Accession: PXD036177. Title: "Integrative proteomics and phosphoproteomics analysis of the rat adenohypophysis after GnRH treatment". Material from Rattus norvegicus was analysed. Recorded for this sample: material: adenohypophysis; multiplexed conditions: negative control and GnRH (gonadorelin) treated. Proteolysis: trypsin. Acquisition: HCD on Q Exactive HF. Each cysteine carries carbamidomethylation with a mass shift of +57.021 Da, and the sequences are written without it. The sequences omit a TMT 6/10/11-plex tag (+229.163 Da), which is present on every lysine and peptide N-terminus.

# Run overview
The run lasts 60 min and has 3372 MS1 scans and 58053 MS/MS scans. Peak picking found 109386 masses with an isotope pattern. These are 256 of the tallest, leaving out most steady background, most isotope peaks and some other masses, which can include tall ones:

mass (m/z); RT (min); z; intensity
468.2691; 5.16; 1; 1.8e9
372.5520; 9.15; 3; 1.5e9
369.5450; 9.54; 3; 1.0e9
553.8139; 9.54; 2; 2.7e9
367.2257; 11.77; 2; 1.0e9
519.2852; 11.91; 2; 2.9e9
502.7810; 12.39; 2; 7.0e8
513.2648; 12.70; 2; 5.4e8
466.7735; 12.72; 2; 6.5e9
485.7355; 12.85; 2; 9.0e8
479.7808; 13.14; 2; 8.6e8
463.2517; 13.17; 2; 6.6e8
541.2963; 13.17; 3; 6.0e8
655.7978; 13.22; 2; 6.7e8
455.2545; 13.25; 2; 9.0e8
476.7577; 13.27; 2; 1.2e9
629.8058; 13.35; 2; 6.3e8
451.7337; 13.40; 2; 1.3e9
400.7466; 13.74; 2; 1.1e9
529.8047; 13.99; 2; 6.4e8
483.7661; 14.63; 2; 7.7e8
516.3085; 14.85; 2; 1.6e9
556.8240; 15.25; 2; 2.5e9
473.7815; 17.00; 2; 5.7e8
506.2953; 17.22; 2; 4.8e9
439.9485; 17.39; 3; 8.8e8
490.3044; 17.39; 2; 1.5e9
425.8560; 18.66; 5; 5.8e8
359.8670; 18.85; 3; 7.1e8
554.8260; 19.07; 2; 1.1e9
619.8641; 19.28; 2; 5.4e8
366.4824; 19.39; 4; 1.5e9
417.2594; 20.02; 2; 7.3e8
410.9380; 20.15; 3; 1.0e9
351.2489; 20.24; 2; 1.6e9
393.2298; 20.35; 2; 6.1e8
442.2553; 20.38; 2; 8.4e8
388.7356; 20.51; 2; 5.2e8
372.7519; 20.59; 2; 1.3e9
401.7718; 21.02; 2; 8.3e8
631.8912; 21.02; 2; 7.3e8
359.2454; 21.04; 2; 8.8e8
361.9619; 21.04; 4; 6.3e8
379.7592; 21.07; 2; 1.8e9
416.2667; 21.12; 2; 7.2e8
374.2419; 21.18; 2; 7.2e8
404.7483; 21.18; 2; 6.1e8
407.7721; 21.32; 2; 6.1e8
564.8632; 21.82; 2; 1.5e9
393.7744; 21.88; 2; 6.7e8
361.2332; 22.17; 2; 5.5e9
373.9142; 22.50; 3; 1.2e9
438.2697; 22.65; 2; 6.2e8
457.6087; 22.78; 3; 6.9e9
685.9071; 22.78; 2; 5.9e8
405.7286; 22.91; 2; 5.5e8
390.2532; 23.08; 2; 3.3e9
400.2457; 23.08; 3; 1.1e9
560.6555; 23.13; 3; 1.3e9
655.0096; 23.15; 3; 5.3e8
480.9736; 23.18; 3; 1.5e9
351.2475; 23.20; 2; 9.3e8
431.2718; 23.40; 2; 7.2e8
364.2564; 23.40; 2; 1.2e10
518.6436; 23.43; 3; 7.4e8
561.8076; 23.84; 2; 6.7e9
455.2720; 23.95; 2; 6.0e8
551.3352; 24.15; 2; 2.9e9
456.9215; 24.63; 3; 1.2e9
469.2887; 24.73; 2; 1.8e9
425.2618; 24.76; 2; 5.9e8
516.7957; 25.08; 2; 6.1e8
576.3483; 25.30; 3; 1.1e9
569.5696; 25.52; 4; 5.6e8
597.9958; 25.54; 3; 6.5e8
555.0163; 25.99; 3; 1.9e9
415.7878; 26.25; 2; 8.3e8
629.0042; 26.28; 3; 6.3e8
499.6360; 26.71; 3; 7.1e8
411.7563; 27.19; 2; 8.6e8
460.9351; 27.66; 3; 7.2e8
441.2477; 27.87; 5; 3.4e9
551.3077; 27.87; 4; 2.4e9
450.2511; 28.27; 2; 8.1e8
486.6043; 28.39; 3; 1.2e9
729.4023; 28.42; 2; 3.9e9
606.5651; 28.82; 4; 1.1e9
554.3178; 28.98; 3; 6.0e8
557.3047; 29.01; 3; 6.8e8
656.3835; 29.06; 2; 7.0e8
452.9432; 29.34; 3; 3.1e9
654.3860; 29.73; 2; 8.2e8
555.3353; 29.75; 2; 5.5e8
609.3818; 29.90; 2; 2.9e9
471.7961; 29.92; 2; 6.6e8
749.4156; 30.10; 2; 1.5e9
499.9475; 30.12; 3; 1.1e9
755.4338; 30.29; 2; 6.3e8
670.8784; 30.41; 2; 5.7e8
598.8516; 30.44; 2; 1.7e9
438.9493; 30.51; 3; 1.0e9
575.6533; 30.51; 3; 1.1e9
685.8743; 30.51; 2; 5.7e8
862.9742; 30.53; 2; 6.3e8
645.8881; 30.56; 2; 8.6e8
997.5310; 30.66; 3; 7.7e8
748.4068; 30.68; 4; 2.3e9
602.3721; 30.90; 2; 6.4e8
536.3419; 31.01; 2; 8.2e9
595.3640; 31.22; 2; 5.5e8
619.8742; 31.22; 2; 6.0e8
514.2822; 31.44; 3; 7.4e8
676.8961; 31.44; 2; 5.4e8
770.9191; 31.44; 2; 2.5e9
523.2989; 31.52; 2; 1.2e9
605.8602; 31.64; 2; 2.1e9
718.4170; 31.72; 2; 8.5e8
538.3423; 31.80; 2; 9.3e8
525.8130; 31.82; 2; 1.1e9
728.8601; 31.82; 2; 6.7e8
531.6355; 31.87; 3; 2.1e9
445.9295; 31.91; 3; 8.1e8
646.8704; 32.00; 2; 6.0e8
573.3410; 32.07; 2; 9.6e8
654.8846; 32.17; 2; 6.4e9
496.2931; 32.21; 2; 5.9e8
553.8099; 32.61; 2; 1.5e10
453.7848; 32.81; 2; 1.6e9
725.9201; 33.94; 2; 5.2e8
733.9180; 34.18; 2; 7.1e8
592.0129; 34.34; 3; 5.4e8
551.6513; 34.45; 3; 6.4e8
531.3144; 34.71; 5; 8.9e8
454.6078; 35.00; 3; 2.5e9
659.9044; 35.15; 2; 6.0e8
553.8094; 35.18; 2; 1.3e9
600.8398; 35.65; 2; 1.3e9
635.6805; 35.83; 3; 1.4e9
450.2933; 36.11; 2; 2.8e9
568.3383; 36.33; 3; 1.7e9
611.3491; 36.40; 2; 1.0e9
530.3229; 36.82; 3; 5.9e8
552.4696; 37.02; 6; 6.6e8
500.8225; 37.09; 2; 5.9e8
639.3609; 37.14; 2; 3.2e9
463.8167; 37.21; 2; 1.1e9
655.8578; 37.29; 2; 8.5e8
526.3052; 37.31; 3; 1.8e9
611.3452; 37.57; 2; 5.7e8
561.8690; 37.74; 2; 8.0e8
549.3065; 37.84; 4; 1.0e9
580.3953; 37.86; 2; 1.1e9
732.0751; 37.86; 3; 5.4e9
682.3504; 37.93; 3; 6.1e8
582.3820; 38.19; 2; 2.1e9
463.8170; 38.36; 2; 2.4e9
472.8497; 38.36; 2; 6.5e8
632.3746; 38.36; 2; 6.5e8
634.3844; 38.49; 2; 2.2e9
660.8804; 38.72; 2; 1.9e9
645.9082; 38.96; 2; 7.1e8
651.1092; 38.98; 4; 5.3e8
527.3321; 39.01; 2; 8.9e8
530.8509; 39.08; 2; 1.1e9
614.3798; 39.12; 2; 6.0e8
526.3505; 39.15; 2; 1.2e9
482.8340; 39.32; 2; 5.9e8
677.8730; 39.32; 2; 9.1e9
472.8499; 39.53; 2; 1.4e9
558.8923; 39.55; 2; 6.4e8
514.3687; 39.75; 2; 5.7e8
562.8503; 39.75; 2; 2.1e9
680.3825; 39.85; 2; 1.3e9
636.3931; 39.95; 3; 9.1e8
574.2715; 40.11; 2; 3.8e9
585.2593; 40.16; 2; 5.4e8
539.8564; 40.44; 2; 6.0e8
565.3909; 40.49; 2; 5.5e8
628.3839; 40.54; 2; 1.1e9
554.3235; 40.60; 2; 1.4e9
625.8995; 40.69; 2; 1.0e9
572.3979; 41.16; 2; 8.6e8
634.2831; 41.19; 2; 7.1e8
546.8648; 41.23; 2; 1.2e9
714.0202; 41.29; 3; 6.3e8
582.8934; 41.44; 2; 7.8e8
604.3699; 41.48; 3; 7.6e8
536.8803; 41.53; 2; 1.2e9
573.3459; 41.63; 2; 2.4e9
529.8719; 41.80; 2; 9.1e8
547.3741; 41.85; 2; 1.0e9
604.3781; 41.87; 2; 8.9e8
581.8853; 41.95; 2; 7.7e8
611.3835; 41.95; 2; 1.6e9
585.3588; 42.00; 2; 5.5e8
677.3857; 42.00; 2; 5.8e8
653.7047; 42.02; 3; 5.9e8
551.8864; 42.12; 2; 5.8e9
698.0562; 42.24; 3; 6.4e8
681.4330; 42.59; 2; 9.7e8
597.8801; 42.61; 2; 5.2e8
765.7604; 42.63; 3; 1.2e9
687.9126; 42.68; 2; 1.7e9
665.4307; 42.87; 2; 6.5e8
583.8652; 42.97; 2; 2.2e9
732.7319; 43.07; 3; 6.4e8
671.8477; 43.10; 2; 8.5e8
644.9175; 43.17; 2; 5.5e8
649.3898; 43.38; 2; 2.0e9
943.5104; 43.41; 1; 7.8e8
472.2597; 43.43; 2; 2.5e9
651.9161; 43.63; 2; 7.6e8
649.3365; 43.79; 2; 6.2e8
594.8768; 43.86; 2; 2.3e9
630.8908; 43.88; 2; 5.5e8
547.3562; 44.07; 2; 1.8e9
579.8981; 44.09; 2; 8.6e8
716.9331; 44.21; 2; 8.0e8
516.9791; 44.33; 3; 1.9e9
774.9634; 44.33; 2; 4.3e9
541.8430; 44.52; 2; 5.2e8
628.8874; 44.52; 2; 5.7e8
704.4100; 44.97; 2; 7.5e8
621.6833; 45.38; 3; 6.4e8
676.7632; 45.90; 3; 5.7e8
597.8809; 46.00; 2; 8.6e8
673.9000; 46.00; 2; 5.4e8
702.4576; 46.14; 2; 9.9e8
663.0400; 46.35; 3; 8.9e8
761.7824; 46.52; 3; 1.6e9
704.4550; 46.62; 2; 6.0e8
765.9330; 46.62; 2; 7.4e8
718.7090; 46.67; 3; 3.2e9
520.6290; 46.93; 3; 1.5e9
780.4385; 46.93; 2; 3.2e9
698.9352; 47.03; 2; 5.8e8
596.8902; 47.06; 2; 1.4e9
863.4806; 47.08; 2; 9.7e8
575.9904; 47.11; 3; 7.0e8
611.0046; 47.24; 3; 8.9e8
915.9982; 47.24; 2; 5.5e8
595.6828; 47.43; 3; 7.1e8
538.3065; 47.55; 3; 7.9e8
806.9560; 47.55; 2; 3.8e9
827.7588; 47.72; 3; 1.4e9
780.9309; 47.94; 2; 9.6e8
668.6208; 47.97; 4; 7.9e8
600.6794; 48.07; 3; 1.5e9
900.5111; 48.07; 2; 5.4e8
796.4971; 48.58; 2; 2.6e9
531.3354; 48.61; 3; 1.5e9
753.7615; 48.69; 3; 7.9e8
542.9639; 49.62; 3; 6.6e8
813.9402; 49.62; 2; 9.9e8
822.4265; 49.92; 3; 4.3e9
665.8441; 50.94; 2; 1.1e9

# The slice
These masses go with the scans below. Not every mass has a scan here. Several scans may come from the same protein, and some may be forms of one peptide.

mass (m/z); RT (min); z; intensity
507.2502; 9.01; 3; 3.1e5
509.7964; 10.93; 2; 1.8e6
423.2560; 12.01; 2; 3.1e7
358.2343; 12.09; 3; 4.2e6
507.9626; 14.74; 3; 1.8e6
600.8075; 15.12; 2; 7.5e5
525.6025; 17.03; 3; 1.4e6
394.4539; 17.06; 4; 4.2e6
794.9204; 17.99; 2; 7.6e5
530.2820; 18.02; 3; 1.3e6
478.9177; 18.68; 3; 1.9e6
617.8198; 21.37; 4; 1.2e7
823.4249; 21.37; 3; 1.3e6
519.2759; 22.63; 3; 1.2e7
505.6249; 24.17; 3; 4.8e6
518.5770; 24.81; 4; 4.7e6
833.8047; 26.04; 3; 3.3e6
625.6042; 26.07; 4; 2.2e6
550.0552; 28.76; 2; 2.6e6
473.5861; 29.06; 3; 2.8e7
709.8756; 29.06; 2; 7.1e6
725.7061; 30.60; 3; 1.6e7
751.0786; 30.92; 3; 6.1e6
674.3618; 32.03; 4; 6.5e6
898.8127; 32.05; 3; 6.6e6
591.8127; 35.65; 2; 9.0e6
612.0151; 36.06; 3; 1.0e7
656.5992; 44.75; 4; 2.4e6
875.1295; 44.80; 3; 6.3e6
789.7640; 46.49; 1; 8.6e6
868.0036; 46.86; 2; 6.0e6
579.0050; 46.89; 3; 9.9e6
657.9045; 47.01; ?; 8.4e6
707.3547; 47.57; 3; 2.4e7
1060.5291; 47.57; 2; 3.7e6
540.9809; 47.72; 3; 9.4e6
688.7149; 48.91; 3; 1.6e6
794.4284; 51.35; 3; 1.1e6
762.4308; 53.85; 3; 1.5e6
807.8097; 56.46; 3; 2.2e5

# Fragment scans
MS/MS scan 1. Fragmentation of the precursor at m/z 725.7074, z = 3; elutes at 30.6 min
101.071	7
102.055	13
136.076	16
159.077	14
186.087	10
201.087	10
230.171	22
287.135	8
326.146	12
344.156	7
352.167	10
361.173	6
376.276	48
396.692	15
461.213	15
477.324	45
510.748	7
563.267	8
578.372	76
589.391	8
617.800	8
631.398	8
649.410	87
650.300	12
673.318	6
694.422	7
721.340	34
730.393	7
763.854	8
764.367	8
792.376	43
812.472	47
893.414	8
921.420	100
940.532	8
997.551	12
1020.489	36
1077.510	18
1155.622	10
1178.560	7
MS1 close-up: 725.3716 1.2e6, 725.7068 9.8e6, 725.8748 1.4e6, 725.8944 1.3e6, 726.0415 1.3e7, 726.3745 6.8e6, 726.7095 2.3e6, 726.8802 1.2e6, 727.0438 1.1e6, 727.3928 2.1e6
Interpreted peaks: [(376.276, "y1"), (477.324, "y2"), (578.372, "y3"), (649.410, "y4"), (812.472, "y5"), (940.532, "y6"), (997.551, "y7"), (1155.622, "y9"), (563.267, "b3"), (650.300, "b4"), (721.340, "b5"), (792.376, "b6"), (921.420, "b7"), (1020.489, "b8"), (1077.510, "b9"), (1178.560, "b10"), (631.398, "y4-H2O"), (159.077, "internal SA"), (186.087, "internal GQ"), (201.087, "internal AE"), (287.135, "internal TGQ"), (344.156, "internal GTGQ"), (101.071, "imm(Q)"), (102.055, "imm(E)"), (136.076, "imm(Y)"), (230.171, "intact tag")]
Candidates:
* DSMSAAEVGTGQYATTK, very high, 99%

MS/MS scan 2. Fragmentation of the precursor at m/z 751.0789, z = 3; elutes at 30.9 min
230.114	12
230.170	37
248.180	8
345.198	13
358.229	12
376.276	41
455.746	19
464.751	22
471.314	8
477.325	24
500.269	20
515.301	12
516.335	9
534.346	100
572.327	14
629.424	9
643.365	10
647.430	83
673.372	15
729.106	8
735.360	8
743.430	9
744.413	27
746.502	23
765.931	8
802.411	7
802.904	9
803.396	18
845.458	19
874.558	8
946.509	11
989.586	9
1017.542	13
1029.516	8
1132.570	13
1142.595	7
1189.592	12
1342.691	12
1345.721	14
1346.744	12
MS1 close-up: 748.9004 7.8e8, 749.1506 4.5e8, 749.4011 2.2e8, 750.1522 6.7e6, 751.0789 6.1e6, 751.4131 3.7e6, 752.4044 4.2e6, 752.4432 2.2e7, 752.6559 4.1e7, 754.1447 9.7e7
Interpreted peaks: [(376.276, "y1"), (477.325, "y2"), (534.346, "y3"), (647.430, "y4"), (746.502, "y5"), (874.558, "y6"), (345.198, "b1"), (572.327, "b3"), (673.372, "b4"), (744.413, "b5"), (845.458, "b6"), (946.509, "b7"), (1017.542, "b8"), (1132.570, "b9"), (1189.592, "b10"), (516.335, "y3-H2O"), (629.424, "y4-H2O"), (230.114, "internal TQ"), (230.170, "intact tag")]
Candidates:
* N(deam)QVTATTADGSTQVIGTK, very high, 98%

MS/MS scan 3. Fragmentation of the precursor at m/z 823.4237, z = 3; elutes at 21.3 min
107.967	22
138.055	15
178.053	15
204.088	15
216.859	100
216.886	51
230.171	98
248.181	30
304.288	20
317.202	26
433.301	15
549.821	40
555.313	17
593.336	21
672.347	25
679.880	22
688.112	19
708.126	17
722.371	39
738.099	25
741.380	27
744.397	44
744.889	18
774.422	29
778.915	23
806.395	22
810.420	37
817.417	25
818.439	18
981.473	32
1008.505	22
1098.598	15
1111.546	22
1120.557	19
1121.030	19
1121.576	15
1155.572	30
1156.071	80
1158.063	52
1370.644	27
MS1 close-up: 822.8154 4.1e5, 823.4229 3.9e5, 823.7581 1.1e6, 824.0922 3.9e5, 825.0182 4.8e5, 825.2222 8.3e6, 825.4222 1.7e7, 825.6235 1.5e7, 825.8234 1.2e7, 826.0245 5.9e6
Interpreted peaks: [(433.301, "y2"), (593.336, "y3"), (722.371, "y4"), (981.473, "y6"), (1370.644, "y9"), (317.202, "b1"), (555.313, "b3"), (741.380, "b5"), (549.821, "b6(2+)"), (679.880, "b8(2+)"), (744.397, "b9(2+)"), (817.417, "prec-H2O(3+)"), (230.171, "intact tag")]
Candidates:
* SHTGEKPYECVECGK, very high, 99%

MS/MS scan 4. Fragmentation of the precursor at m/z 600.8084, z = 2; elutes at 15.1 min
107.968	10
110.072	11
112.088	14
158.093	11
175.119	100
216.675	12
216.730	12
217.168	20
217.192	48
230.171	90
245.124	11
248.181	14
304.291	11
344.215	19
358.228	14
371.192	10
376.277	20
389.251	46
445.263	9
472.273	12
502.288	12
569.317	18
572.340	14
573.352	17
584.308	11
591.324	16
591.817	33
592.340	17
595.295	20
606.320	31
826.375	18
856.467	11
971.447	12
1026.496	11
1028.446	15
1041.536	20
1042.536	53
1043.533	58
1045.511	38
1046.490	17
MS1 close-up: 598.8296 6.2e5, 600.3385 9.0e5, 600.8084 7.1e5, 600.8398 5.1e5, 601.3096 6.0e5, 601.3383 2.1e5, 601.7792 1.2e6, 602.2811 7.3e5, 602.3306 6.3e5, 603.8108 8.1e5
Interpreted peaks: [(175.119, "y1"), (606.320, "y6"), (595.295, "b3"), (826.375, "b6"), (1026.496, "b8"), (158.093, "y1-NH3"), (245.124, "y2-NH3"), (112.088, "imm(R-NH3)"), (230.171, "intact tag")]
Candidates:
* YSDSSGISR, high, 90%

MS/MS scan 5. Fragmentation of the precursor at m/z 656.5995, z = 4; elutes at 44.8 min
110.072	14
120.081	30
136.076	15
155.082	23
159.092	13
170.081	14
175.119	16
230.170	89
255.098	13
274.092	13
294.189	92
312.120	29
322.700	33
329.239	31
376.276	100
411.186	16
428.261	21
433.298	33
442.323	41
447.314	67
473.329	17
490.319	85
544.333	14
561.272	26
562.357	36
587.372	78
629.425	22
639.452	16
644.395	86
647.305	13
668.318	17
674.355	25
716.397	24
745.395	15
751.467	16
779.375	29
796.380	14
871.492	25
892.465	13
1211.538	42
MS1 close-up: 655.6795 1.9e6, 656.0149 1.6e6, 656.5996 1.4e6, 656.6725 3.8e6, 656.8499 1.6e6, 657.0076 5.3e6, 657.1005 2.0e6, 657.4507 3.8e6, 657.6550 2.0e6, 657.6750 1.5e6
Interpreted peaks: [(175.119, "y1"), (668.318, "y5"), (796.380, "y6"), (561.272, "b3"), (674.355, "b4"), (745.395, "b5"), (716.397, "b9(2+)"), (136.076, "imm(Y)"), (159.092, "imm(W)"), (230.170, "intact tag")]
Candidates:
* DSELASQNKPLWQCYLGR, high, 90%

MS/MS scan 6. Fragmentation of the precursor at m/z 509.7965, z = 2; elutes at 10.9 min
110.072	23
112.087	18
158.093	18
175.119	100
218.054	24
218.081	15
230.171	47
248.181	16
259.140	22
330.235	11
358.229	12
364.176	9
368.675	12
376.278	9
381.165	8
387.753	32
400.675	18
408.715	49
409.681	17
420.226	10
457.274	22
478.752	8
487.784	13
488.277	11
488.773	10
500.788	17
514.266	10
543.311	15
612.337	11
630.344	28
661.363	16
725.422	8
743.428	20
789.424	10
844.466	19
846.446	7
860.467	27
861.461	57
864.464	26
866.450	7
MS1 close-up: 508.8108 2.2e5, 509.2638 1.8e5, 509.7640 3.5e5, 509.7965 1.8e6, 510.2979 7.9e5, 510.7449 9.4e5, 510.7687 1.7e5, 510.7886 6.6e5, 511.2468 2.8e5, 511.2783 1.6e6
Interpreted peaks: [(175.119, "y1"), (661.363, "y6"), (358.229, "b1"), (543.311, "b3"), (630.344, "b4"), (743.428, "b5"), (844.466, "b6"), (158.093, "y1-NH3"), (259.140, "y2-NH3"), (612.337, "b4-H2O"), (725.422, "b5-H2O"), (330.235, "a1"), (500.788, "prec-H2O(2+)"), (112.087, "imm(R-NH3)"), (230.171, "intact tag")]
Candidates:
* QNASLTR, high, 95%

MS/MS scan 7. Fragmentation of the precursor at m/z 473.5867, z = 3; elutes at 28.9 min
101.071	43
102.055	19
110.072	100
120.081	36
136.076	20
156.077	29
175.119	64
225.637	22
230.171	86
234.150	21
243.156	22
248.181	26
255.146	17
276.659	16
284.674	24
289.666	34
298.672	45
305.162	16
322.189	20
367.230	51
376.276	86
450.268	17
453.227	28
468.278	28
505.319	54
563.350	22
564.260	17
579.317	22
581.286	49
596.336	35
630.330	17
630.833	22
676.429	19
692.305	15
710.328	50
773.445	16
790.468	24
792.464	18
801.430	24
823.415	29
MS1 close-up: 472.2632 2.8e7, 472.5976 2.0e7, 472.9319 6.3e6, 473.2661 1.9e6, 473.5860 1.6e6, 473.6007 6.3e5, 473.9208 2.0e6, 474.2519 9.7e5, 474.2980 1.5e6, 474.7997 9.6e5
Interpreted peaks: [(175.119, "y1"), (322.189, "y2"), (453.227, "y3"), (581.286, "y4"), (710.328, "y5"), (823.415, "y6"), (367.230, "b1"), (468.278, "b2"), (596.336, "b3"), (298.672, "b3(2+)"), (305.162, "y2-NH3"), (564.260, "y4-NH3"), (450.268, "b2-H2O"), (225.637, "b2-H2O(2+)"), (289.666, "b3-H2O(2+)"), (101.071, "imm(Q)"), (102.055, "imm(E)"), (110.072, "imm(H)"), (120.081, "imm(F)"), (230.171, "intact tag")]
Candidates:
* HTQLEQMFR, very high, 99%

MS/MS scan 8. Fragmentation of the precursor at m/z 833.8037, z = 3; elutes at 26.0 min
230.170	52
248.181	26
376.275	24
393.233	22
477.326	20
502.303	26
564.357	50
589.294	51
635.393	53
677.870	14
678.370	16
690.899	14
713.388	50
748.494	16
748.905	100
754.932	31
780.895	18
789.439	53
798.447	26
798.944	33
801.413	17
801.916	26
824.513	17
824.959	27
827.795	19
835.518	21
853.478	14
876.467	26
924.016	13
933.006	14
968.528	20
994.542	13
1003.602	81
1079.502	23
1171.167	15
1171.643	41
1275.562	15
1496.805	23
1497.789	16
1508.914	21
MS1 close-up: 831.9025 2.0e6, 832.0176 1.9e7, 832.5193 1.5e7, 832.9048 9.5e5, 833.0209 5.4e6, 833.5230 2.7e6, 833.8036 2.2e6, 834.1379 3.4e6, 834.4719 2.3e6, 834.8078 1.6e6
Interpreted peaks: [(376.275, "y1"), (477.326, "y2"), (564.357, "y3"), (635.393, "y4"), (835.518, "y6"), (1003.602, "y8"), (502.303, "y8(2+)"), (677.870, "b12(2+)"), (713.388, "b13(2+)"), (1496.805, "b14"), (748.905, "b14(2+)"), (876.467, "b17(2+)"), (933.006, "b18(2+)"), (968.528, "b19(2+)"), (827.795, "prec-H2O(3+)"), (230.170, "intact tag"), (678.370, "b12(2+) M+1")]
Candidates:
* SVSSRPQPAGSAAAPASLASTK, high, 90%

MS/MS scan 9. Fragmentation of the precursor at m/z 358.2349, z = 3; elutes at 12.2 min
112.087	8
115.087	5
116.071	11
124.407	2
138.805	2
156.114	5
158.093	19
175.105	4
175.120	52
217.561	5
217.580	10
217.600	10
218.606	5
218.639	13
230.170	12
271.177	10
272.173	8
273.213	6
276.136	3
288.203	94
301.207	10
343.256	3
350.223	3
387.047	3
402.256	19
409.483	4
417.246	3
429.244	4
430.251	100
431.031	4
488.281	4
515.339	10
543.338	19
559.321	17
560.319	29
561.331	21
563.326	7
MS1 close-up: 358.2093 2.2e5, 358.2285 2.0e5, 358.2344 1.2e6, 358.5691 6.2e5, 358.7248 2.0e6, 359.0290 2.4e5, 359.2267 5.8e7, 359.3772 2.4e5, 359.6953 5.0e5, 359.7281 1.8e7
Interpreted peaks: none made
Candidates: unassigned

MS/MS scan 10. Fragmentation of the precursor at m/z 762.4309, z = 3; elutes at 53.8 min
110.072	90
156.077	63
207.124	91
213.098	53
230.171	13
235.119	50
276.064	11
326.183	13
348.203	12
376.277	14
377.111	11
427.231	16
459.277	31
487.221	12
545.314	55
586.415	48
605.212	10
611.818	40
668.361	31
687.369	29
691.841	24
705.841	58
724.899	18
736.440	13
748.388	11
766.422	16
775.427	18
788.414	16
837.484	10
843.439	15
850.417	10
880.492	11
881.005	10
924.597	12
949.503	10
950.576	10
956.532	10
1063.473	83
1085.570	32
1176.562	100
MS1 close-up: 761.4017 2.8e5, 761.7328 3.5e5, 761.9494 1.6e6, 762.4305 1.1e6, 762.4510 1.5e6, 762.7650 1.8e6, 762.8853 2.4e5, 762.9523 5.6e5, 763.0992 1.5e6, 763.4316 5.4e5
Interpreted peaks: [(156.077, "y1"), (213.098, "y2"), (326.183, "y3"), (427.231, "y4"), (736.440, "y7"), (837.484, "y8"), (950.576, "y9"), (545.314, "b3"), (843.439, "b6"), (956.532, "b7"), (1085.570, "b8"), (611.818, "b9(2+)"), (668.361, "b10(2+)"), (724.899, "b11(2+)"), (775.427, "b12(2+)"), (880.492, "b14(2+)"), (766.422, "b12-H2O(2+)"), (110.072, "imm(H)"), (230.171, "intact tag")]
Candidates:
* SLDPSNLEHLITPLVTIGH, very high, 99%

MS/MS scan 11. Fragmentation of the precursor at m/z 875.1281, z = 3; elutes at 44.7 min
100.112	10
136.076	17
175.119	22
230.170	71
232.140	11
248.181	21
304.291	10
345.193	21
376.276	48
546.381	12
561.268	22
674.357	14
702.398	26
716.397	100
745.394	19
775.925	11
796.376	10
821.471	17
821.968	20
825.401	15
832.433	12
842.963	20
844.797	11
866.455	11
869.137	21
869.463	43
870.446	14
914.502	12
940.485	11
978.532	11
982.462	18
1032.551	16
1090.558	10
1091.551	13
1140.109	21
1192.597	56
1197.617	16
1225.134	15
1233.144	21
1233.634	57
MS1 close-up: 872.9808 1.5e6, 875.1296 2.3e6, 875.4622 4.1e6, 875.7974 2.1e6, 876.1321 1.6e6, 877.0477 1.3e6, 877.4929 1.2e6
The same neutral mass as scan 5, in a different charge state and at about the same time. Shared peaks include that scan's b3, b4, b5, b9(2+), y1 and y6.
Interpreted peaks: [(175.119, "y1"), (232.140, "y2"), (796.376, "y6"), (982.462, "y7"), (1192.597, "y9"), (1140.109, "y17(2+)"), (345.193, "b1"), (561.268, "b3"), (674.357, "b4"), (745.394, "b5"), (832.433, "b6"), (716.397, "b9(2+)"), (821.471, "b11(2+)"), (914.502, "b12(2+)"), (978.532, "b13(2+)"), (1225.134, "b17(2+)"), (869.137, "prec-H2O(3+)"), (869.463, "prec-NH3(3+)"), (136.076, "imm(Y)"), (230.170, "intact tag"), (821.968, "b11(2+) M+1")]
Candidates:
* DSELASQNKPLWQCYLGR, very high, 99%

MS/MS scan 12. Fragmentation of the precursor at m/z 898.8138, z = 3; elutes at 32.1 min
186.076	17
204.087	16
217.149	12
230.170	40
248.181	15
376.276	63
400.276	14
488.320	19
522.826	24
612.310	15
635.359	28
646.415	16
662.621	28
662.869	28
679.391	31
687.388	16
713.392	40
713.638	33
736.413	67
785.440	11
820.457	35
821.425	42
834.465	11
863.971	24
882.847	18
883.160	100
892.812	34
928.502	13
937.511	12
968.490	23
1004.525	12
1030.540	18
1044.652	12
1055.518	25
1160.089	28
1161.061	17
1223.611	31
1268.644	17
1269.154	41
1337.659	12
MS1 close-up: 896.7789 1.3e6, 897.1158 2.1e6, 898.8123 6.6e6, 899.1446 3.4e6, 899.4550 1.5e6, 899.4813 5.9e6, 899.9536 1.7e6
Interpreted peaks: [(376.276, "y1"), (635.359, "y4"), (821.425, "y6"), (968.490, "y7"), (1055.518, "y8"), (1223.611, "y10"), (612.310, "y10(2+)"), (1337.659, "y11"), (1004.525, "y15(2+)"), (400.276, "b2"), (687.388, "b5"), (1044.652, "b6"), (522.826, "b6(2+)"), (679.391, "b9(2+)"), (736.413, "b10(2+)"), (820.457, "b12(2+)"), (863.971, "b13(2+)"), (937.511, "b14(2+)"), (1030.540, "b16(2+)"), (1160.089, "b19(2+)"), (928.502, "b14-H2O(2+)"), (892.812, "prec-H2O(3+)"), (230.170, "intact tag")]
Candidates:
* GISAEKPSENPASFGESGDK, very high, 99%

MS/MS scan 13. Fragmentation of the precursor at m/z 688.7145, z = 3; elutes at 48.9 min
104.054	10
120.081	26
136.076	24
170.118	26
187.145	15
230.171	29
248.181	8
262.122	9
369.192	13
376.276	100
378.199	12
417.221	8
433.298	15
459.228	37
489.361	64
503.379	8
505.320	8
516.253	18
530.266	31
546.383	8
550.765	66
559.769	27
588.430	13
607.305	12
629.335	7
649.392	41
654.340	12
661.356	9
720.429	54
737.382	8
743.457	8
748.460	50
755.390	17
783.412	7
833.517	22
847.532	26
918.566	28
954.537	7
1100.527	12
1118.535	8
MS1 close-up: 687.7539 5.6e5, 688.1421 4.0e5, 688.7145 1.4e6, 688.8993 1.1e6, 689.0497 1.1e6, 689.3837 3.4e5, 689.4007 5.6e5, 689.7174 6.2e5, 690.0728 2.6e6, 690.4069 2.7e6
Interpreted peaks: [(376.276, "y1"), (489.361, "y2"), (649.392, "y3"), (720.429, "y4"), (833.517, "y5"), (654.340, "b4"), (755.390, "b5"), (378.199, "b5(2+)"), (516.253, "b7(2+)"), (1118.535, "b8"), (559.769, "b8(2+)"), (737.382, "b5-H2O"), (369.192, "b5-H2O(2+)"), (1100.527, "b8-H2O"), (550.765, "b8-H2O(2+)"), (607.305, "b9-H2O(2+)"), (120.081, "imm(F)"), (230.171, "intact tag")]
Candidates:
* HSAETFESLLACLK, very high, 99%

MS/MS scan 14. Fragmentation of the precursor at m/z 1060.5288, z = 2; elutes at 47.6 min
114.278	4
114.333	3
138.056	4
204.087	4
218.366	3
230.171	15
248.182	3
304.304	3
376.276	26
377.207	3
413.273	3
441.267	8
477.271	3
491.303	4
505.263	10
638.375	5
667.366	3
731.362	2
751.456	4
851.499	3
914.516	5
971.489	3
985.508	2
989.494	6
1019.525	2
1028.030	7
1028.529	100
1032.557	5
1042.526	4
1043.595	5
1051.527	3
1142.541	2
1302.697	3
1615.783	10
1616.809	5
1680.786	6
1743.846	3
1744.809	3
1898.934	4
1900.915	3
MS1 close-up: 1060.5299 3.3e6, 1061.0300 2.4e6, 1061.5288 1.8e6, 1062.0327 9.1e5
Interpreted peaks: [(376.276, "y1"), (491.303, "y2"), (638.375, "y3"), (751.456, "y4"), (914.516, "y5"), (1615.783, "y12"), (1743.846, "y14"), (377.207, "b1"), (505.263, "b3"), (731.362, "b5"), (441.267, "b3-CH4SO"), (667.366, "b5-CH4SO"), (1142.541, "b10-CH4SO"), (1680.786, "b14-CH4SO"), (477.271, "a3"), (1028.529, "prec-CH4SO(2+)"), (1051.527, "prec-H2O(2+)"), (230.171, "intact tag")]
Candidates:
* M(ox)GAPESGMAEYLFDK, very high, 99%

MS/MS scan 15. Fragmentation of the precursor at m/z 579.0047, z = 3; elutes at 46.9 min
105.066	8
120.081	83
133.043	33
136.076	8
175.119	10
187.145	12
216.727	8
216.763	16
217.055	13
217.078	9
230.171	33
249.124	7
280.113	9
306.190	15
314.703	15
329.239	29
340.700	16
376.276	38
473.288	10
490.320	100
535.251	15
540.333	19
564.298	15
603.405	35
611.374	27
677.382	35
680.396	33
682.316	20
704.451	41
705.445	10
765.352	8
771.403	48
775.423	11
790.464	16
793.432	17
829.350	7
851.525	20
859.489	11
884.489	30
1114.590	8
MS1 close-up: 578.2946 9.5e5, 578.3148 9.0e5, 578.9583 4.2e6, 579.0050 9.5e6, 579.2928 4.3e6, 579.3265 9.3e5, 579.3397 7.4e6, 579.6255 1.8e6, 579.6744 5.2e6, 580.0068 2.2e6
Interpreted peaks: [(376.276, "y1"), (490.320, "y2"), (603.405, "y3"), (704.451, "y4"), (851.525, "y5"), (329.239, "b1"), (540.333, "b3"), (611.374, "b4"), (771.403, "b5"), (884.489, "b6"), (473.288, "y2-NH3"), (1114.590, "b8-H2O"), (249.124, "internal FT"), (120.081, "imm(F)"), (133.043, "imm(C(cam))"), (230.171, "intact tag")]
Candidates:
* VPNACLFTINK, very high, 99%

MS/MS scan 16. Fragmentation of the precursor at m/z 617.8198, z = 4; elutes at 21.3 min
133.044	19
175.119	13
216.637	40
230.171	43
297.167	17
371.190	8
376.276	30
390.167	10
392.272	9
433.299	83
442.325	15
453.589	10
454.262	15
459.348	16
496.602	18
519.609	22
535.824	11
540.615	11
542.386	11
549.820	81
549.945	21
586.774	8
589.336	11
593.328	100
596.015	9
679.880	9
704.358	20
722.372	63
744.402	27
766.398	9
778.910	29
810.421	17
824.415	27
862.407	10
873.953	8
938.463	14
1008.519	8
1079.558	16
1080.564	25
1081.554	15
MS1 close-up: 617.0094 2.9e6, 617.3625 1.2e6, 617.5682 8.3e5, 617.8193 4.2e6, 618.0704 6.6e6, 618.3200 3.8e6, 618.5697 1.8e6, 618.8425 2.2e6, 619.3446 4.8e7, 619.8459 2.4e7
The same neutral mass as scan 3, at another charge and at about the same time. The peaks in common include scan 3's b6(2+), b8(2+), b9(2+), y2, y3 and y4.
Interpreted peaks: [(376.276, "y1"), (433.299, "y2"), (593.328, "y3"), (297.167, "y3(2+)"), (722.372, "y4"), (454.262, "b2"), (371.190, "b5(2+)"), (549.820, "b6(2+)"), (679.880, "b8(2+)"), (453.589, "b8(3+)"), (744.402, "b9(2+)"), (496.602, "b9(3+)"), (824.415, "b10(2+)"), (549.945, "b10(3+)"), (873.953, "b11(2+)"), (938.463, "b12(2+)"), (704.358, "y4-H2O"), (589.336, "b7-H2O(2+)"), (390.167, "internal PYE"), (133.044, "imm(C(cam))"), (230.171, "intact tag")]
Candidates:
* SHTGEKPYECVECGK, very high, 99%

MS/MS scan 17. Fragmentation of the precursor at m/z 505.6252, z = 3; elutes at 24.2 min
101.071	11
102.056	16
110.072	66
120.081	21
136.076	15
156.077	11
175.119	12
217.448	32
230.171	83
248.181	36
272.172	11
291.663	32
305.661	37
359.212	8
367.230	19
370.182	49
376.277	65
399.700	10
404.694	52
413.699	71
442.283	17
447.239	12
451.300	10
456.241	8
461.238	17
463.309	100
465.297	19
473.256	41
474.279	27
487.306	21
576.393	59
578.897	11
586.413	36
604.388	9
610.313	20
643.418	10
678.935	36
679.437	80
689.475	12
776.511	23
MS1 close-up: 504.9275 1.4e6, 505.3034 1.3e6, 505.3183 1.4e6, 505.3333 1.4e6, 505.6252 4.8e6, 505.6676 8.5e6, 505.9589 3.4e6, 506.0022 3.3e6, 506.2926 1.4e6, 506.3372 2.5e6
Interpreted peaks: [(376.277, "y1"), (463.309, "y2"), (576.393, "y3"), (689.475, "y4"), (776.511, "y5"), (473.256, "b2"), (610.313, "b3"), (305.661, "b3(2+)"), (370.182, "b4(2+)"), (413.699, "b5(2+)"), (404.694, "b5-H2O(2+)"), (461.238, "b6-H2O(2+)"), (102.056, "imm(E)"), (110.072, "imm(H)"), (230.171, "intact tag")]
Candidates:
* NEHESLLSK, very high, 99%

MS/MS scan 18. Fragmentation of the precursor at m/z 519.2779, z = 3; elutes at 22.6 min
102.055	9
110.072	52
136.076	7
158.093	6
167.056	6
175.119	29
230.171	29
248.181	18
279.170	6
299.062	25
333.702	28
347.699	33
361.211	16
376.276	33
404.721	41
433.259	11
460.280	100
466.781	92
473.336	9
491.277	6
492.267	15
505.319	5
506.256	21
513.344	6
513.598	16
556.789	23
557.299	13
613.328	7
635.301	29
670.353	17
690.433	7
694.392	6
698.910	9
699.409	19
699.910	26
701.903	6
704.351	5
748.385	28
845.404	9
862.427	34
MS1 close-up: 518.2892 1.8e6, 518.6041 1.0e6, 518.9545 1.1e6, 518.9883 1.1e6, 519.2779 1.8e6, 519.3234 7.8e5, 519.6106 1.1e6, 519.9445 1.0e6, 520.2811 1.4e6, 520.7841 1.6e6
Interpreted peaks: [(175.119, "y1"), (506.256, "y4"), (635.301, "y5"), (748.385, "y6"), (862.427, "y7"), (361.211, "b1"), (460.280, "b2"), (694.392, "b4"), (347.699, "b4(2+)"), (404.721, "b5(2+)"), (158.093, "y1-NH3"), (845.404, "y7-NH3"), (513.598, "prec-NH3(3+)"), (102.055, "imm(E)"), (110.072, "imm(H)"), (230.171, "intact tag")]
Candidates:
* MVPHNLETTER, very high, 99%

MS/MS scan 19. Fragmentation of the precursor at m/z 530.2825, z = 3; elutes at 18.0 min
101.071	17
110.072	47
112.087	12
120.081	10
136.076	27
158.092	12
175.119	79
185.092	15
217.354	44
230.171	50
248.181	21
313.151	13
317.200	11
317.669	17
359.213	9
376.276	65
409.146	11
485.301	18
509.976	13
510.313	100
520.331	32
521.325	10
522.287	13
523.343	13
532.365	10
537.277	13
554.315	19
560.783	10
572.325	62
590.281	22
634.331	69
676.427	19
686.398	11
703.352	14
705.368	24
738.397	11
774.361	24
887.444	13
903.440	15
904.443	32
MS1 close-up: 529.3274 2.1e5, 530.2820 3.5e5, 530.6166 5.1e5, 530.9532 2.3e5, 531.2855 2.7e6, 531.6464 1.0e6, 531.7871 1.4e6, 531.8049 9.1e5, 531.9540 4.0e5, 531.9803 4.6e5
Interpreted peaks: [(175.119, "y1"), (537.277, "y4"), (634.331, "y5"), (317.669, "y5(2+)"), (705.368, "y6"), (317.200, "b1"), (572.325, "b4"), (158.092, "y1-NH3"), (903.440, "y8-NH3"), (554.315, "b4-H2O"), (738.397, "b6-H2O"), (313.151, "internal PSQ"), (101.071, "imm(Q)"), (112.087, "imm(R-NH3)"), (136.076, "imm(Y)"), (230.171, "intact tag")]
Candidates:
* SPASPSQAPYAQR, very high, 99%

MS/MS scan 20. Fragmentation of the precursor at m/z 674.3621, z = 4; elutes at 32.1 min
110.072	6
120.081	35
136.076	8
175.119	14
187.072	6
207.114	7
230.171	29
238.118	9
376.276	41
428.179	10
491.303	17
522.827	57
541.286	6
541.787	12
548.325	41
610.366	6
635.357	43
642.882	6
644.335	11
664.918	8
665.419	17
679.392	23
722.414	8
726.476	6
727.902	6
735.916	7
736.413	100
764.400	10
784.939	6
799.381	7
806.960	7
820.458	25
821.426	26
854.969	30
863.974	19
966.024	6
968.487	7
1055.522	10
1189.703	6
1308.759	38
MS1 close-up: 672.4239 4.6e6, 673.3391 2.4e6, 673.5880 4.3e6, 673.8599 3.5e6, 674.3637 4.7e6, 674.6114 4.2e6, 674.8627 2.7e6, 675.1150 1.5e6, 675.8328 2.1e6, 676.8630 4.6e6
The same neutral mass as scan 12, in a different charge state and at about the same time. Recurring here: scan 12's b10(2+), b12(2+), b13(2+), y1, y4, y6, y7 and y8.
Interpreted peaks: [(376.276, "y1"), (491.303, "y2"), (548.325, "y3"), (635.357, "y4"), (764.400, "y5"), (821.426, "y6"), (968.487, "y7"), (1055.522, "y8"), (522.827, "b6(2+)"), (679.392, "b9(2+)"), (736.413, "b10(2+)"), (784.939, "b11(2+)"), (820.458, "b12(2+)"), (863.974, "b13(2+)"), (966.024, "b15(2+)"), (727.902, "b10-NH3(2+)"), (854.969, "b13-H2O(2+)"), (187.072, "internal GE"), (428.179, "internal PSEN"), (120.081, "imm(F)"), (230.171, "intact tag")]
Candidates:
* GISAEKPSENPASFGESGDK, very high, 99%

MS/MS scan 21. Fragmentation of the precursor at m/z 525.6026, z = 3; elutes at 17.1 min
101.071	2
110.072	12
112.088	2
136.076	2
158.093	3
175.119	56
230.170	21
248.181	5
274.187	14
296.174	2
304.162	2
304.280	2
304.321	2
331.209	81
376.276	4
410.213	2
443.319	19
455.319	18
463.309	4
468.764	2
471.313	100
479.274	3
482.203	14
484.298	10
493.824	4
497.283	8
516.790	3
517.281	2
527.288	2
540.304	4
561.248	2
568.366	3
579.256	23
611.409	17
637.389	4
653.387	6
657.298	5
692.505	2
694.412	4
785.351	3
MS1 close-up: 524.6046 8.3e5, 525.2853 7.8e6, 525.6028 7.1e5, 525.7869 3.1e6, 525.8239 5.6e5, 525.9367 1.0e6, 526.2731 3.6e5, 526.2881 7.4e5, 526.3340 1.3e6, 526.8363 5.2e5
Interpreted peaks: [(175.119, "y1"), (304.162, "y2"), (657.298, "y5"), (785.351, "y6"), (540.304, "b2"), (653.387, "b3"), (158.093, "y1-NH3"), (482.203, "internal QSHE"), (101.071, "imm(Q)"), (110.072, "imm(H)"), (112.088, "imm(R-NH3)"), (136.076, "imm(Y)"), (230.170, "intact tag")]
Candidates:
* YFLHQSHEER, very high, 99%

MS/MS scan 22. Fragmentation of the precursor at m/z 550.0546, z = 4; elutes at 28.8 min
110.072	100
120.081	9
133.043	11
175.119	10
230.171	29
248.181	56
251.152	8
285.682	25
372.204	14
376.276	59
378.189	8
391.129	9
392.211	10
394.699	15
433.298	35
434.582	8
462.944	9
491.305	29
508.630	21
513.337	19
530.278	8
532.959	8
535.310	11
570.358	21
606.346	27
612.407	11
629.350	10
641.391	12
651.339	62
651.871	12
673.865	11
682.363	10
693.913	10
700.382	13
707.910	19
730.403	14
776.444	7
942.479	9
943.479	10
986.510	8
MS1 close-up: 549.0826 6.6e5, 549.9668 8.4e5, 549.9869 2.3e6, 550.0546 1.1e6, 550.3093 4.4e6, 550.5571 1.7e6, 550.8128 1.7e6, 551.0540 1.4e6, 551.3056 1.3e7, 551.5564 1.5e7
Interpreted peaks: [(376.276, "y1"), (433.298, "y2"), (570.358, "y3"), (285.682, "y3(2+)"), (641.391, "y4"), (110.072, "imm(H)"), (230.171, "intact tag")]
Candidates:
* ALLNN(deam)SHYYHLAHGK, very low, 30%
* ALLN(deam)NSHYYHLAHGK, very low, 25%
Too few site-determining ions to place the modification firmly.

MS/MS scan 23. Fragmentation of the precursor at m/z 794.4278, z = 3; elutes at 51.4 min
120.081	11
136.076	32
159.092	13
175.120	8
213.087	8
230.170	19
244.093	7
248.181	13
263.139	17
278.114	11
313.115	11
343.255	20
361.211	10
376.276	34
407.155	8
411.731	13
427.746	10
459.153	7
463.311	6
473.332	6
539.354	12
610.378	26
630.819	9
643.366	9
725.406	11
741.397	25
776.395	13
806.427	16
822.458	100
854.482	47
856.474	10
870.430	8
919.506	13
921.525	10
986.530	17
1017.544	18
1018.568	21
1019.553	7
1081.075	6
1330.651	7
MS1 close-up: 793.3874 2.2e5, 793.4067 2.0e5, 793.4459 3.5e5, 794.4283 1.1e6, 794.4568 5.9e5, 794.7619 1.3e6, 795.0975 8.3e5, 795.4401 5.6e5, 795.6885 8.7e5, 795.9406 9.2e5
Interpreted peaks: [(376.276, "y1"), (610.378, "y3"), (725.406, "y4"), (822.458, "y5"), (411.731, "y5(2+)"), (921.525, "y6"), (361.211, "b1"), (741.397, "b4"), (854.482, "b5"), (1017.544, "b6"), (213.087, "internal PD"), (244.093, "internal NE"), (278.114, "internal YN"), (407.155, "internal YNE"), (136.076, "imm(Y)"), (159.092, "imm(W)"), (230.170, "intact tag")]
Candidates:
* MPPWIYNESLVPDAYK, very high, 99%

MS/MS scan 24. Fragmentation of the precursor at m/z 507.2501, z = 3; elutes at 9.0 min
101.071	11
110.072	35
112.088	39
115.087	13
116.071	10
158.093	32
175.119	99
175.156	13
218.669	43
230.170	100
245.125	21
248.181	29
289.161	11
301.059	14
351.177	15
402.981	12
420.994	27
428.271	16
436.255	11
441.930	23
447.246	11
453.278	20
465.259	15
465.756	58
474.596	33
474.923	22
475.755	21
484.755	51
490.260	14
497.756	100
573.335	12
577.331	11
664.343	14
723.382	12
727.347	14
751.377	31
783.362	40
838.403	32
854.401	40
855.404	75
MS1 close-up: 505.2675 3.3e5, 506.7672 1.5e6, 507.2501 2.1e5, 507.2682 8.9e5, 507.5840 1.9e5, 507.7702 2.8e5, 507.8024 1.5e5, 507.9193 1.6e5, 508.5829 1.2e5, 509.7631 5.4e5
Interpreted peaks: none made
Candidates: unknown

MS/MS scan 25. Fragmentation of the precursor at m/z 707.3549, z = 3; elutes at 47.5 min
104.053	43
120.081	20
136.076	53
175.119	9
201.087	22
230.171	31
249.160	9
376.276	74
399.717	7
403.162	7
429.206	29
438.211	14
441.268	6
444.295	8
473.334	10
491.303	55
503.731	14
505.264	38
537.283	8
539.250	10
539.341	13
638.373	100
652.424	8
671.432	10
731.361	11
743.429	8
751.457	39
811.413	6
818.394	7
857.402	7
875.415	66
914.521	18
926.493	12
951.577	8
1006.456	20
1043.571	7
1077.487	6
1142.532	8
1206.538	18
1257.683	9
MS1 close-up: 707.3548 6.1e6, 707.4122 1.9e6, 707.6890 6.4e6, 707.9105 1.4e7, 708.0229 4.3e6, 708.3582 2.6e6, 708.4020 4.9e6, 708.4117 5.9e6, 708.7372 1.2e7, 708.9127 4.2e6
Same neutral mass as scan 14, at another charge and at about the same time. The peaks in common include scan 14's b3, b5, y1, y2, y3, y4 and y5.
Interpreted peaks: [(376.276, "y1"), (491.303, "y2"), (638.373, "y3"), (751.457, "y4"), (914.521, "y5"), (1043.571, "y6"), (505.264, "b3"), (731.361, "b5"), (818.394, "b6"), (875.415, "b7"), (1006.456, "b8"), (1077.487, "b9"), (1206.538, "b10"), (441.268, "b3-CH4SO"), (811.413, "b7-CH4SO"), (857.402, "b7-H2O"), (1142.532, "b10-CH4SO"), (201.087, "internal AE"), (539.250, "internal YLFD"), (104.053, "imm(M)"), (120.081, "imm(F)"), (136.076, "imm(Y)"), (230.171, "intact tag")]
Candidates:
* M(ox)GAPESGMAEYLFDK, very high, 99%

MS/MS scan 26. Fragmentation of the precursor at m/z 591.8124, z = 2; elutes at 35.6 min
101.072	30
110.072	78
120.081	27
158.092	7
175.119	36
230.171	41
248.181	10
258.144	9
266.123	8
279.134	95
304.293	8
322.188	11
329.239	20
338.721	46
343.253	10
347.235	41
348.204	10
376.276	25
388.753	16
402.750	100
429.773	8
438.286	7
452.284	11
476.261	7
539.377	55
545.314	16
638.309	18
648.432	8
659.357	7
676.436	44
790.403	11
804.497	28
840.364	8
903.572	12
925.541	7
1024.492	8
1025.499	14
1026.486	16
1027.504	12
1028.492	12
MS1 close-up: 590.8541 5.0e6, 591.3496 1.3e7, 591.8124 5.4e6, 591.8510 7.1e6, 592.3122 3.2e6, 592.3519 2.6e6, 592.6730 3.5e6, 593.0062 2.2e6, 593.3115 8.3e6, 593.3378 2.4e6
Interpreted peaks: [(175.119, "y1"), (638.309, "y5"), (840.364, "y7"), (343.253, "b1"), (545.314, "b3"), (659.357, "b4"), (790.403, "b5"), (158.092, "y1-NH3"), (120.081, "imm(F)"), (230.171, "intact tag")]
Candidates:
* LSDNMFAR, high, 90%

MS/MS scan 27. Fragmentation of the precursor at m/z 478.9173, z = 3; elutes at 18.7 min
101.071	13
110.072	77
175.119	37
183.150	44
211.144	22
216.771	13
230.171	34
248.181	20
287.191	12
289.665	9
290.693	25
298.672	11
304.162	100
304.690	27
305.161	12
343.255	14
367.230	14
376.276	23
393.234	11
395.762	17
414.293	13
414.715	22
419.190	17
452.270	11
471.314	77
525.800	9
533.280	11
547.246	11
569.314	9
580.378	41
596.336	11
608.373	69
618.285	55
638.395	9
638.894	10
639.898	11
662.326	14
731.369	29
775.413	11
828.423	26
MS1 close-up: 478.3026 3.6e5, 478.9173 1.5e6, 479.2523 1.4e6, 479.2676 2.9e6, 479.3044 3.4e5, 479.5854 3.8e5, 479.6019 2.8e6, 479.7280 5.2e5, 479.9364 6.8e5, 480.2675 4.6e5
Compared with scan 7, the neutral mass is about 15.99 Da heavier. The peaks in common include scan 7's b1, b3, b3(2+) and y1.
Interpreted peaks: [(175.119, "y1"), (367.230, "b1"), (596.336, "b3"), (298.672, "b3(2+)"), (305.161, "y2-NH3"), (533.280, "y4-CH4SO"), (662.326, "y5-CH4SO"), (775.413, "y6-CH4SO"), (289.665, "b3-H2O(2+)"), (101.071, "imm(Q)"), (110.072, "imm(H)"), (230.171, "intact tag")]
Candidates:
* HTQLEQM(ox)FR, high, 90%

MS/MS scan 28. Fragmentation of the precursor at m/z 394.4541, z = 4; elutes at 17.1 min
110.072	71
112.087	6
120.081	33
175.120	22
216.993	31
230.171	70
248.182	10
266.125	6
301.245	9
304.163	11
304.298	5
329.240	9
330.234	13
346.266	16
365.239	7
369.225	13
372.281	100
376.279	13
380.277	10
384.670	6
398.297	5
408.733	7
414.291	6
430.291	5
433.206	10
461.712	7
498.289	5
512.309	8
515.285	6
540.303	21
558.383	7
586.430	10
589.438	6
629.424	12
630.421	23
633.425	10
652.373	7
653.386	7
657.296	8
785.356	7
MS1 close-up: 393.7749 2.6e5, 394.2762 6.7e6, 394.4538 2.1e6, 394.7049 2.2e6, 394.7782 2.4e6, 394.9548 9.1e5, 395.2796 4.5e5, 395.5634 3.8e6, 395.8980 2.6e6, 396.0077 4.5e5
The same neutral mass as scan 21, at another charge and at about the same time. The peaks in common include that scan's b2, b3, y1, y2, y5 and y6.
Interpreted peaks: [(175.120, "y1"), (304.163, "y2"), (433.206, "y3"), (657.296, "y5"), (785.356, "y6"), (461.712, "y7(2+)"), (540.303, "b2"), (653.386, "b3"), (384.670, "y6-NH3(2+)"), (365.239, "a1"), (512.309, "a2"), (110.072, "imm(H)"), (112.087, "imm(R-NH3)"), (120.081, "imm(F)"), (230.171, "intact tag")]
Candidates:
* YFLHQSHEER, very high, 99%

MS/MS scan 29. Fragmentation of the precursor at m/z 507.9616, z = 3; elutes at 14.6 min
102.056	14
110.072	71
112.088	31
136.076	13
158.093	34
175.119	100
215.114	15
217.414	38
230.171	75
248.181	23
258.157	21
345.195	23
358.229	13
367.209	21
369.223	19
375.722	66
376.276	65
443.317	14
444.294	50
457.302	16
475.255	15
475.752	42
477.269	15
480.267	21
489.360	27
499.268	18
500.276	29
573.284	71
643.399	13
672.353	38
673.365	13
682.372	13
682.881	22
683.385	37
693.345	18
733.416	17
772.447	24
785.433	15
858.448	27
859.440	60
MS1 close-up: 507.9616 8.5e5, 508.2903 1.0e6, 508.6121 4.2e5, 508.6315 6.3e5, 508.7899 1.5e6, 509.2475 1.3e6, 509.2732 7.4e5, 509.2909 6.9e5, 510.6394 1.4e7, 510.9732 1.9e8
Interpreted peaks: [(175.119, "y1"), (369.223, "y3"), (375.722, "y6(2+)"), (358.229, "b1"), (457.302, "b2"), (643.399, "b4"), (772.447, "b5"), (158.093, "y1-NH3"), (733.416, "y6-NH3"), (367.209, "y6-NH3(2+)"), (102.056, "imm(E)"), (112.088, "imm(R-NH3)"), (230.171, "intact tag")]
Candidates:
* QVVSEPQRPPR, very high, 99%

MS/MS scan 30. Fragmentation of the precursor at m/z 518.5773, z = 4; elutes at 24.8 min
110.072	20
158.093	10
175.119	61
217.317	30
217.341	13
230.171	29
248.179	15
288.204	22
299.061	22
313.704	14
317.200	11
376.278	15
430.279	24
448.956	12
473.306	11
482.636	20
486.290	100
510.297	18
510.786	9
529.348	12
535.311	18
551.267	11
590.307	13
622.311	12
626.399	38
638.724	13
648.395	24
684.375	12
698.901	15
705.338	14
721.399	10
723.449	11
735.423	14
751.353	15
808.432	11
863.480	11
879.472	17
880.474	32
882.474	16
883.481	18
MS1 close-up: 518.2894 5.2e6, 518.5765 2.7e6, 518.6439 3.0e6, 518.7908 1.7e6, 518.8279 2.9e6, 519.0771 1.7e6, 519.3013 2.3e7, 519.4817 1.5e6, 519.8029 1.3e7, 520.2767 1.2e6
Interpreted peaks: [(175.119, "y1"), (288.204, "y2"), (430.279, "y4"), (529.348, "y5"), (626.399, "y6"), (313.704, "y6(2+)"), (448.956, "b6(3+)"), (723.449, "b7(2+)"), (482.636, "b7(3+)"), (158.093, "y1-NH3"), (230.171, "intact tag")]
Candidates:
* KKAEEATPVAALR, very high, 99%

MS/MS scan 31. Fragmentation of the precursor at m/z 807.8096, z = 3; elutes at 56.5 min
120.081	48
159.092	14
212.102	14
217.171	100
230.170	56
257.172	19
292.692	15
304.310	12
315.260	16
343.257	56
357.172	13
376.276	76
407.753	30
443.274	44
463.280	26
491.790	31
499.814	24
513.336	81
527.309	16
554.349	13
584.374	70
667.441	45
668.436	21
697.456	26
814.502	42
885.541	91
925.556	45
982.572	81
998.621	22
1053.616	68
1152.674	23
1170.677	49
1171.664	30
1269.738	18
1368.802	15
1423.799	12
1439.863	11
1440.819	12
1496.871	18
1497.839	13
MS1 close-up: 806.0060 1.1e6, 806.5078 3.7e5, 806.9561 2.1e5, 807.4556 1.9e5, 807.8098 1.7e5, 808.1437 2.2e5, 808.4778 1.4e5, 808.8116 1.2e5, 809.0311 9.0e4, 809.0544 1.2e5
Interpreted peaks: [(376.276, "y1"), (513.336, "y2"), (257.172, "y2(2+)"), (584.374, "y3"), (292.692, "y3(2+)"), (697.456, "y4"), (925.556, "y6"), (463.280, "y6(2+)"), (982.572, "y7"), (491.790, "y7(2+)"), (1053.616, "y8"), (527.309, "y8(2+)"), (1152.674, "y9"), (1423.799, "y12"), (343.257, "b1"), (554.349, "b3"), (667.441, "b4"), (814.502, "b5"), (885.541, "b6"), (998.621, "b7"), (1170.677, "b9"), (1269.738, "b10"), (1368.802, "b11"), (1439.863, "b12"), (1496.871, "b13"), (315.260, "a1"), (212.102, "internal PN"), (120.081, "imm(F)"), (230.170, "intact tag")]
Candidates:
* IPNIFAIGDVVAGPMLAHK, very high, 99%

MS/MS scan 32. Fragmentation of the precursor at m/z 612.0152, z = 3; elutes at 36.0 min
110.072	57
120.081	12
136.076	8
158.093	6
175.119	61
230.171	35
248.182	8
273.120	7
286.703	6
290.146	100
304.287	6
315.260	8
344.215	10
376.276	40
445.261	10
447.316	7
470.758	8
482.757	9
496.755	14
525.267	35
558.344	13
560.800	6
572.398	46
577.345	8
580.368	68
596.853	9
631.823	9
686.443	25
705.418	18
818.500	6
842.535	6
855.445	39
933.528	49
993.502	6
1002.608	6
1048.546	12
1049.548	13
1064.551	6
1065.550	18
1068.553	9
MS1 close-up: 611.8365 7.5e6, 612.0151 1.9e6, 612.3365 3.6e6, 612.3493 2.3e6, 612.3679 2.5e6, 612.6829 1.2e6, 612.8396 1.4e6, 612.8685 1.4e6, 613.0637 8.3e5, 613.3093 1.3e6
Interpreted peaks: [(376.276, "y1"), (572.398, "y3"), (286.703, "y3(2+)"), (686.443, "y4"), (842.535, "y6"), (855.445, "b5"), (496.755, "b6(2+)"), (525.267, "b7(2+)"), (631.823, "b9(2+)"), (110.072, "imm(H)"), (120.081, "imm(F)"), (136.076, "imm(Y)"), (230.171, "intact tag")]
Candidates:
* FTVYDHGVNPVK, very high, 99%

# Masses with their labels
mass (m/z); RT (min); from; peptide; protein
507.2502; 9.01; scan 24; not assigned; -
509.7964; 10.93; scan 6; QNASLTR; Zfp37
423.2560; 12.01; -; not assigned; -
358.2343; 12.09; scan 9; not assigned; -
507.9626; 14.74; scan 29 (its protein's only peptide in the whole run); QVVSEPQRPPR; Tmem237 (rests on one peptide)
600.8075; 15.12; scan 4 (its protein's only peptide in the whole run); YSDSSGISR; Znf639 (rests on one peptide)
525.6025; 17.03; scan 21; YFLHQSHEER; Fth1
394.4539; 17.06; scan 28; YFLHQSHEER; Fth1
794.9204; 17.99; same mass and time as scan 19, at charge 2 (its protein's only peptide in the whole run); SPASPSQAPYAQR; Cpeb3 (rests on one peptide)
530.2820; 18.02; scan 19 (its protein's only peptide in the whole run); SPASPSQAPYAQR; Cpeb3 (rests on one peptide)
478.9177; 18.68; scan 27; HTQLEQM(ox)FR; Sbds
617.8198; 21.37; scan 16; SHTGEKPYECVECGK; Zfp37
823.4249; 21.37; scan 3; SHTGEKPYECVECGK; Zfp37
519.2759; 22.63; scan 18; MVPHNLETTER; Pds5b
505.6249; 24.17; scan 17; NEHESLLSK; Tulp3
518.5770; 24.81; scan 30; KKAEEATPVAALR; Epb41l3
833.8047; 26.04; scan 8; SVSSRPQPAGSAAAPASLASTK; Synrg
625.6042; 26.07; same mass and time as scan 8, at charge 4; SVSSRPQPAGSAAAPASLASTK; Synrg
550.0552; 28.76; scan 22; ALLNN(deam)SHYYHLAHGK (only a guess); Dld, if the peptide is right
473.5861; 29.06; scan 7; HTQLEQMFR; Sbds
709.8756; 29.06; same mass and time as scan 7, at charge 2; HTQLEQMFR; Sbds
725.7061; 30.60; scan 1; DSMSAAEVGTGQYATTK; Epb41l3
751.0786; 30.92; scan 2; N(deam)QVTATTADGSTQVIGTK; Dld
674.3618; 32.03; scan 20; GISAEKPSENPASFGESGDK; Synrg
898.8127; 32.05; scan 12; GISAEKPSENPASFGESGDK; Synrg
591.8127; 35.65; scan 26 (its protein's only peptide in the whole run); LSDNMFAR; Cpn2 (rests on one peptide)
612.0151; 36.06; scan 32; FTVYDHGVNPVK; Tulp3
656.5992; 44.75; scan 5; DSELASQNKPLWQCYLGR; Pds5b
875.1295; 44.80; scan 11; DSELASQNKPLWQCYLGR; Pds5b
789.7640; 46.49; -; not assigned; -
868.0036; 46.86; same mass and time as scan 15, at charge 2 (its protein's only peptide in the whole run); VPNACLFTINK; Polr2j (rests on one peptide)
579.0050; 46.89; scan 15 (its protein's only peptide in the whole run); VPNACLFTINK; Polr2j (rests on one peptide)
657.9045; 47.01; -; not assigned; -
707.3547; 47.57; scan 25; M(ox)GAPESGMAEYLFDK; Fth1
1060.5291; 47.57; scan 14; M(ox)GAPESGMAEYLFDK; Fth1
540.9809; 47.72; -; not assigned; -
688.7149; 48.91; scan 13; HSAETFESLLACLK; Pds5b
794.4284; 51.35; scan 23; MPPWIYNESLVPDAYK; Synrg
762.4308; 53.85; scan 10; SLDPSNLEHLITPLVTIGH; Pds5b
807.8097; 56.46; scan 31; IPNIFAIGDVVAGPMLAHK; Dld

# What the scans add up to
- Scans 1 and 30: 2 peptides of Erythrocyte membrane protein band 4.1-like 3 (Epb41l3, A6KF70). These scans cover residues 462-478 and 507-519 of its 1105 residues.
- Scans 2 and 31: 2 peptides of Dihydrolipoyl dehydrogenase, mitochondrial (Dld, Q6P6R2). These scans cover residues 160-177 and 347-365 of its 509 residues. Scan 22 may belong here too.
- Scans 3, 6 and 16: 2 peptides of Zinc finger protein 37 (Zfp37, A0A8I6AAE9). These scans cover residues 589-603 and 607-613 of its 627 residues.
- Scans 5, 10, 11, 13 and 18: 4 peptides of Sister chromatid cohesion protein PDS5 homolog B (Pds5b, Q6TRW4). These scans cover residues 304-321, 463-473, 665-678 and 754-772 of its 1447 residues.
- Scans 8, 12, 20 and 23: 3 peptides of Synergin gamma (Synrg, Q9JKC9). These scans cover residues 387-402, 615-634 and 736-757 of its 1329 residues.
- Scans 14, 21, 25 and 28: 2 peptides of Ferritin heavy chain (Fth1, P19132). These scans cover residues 55-64 and 159-173 of its 182 residues.
- Scans 17 and 32: 2 peptides of Tubby-like protein (Tulp3, F1M656). These scans cover residues 339-350 and 402-410 of its 503 residues.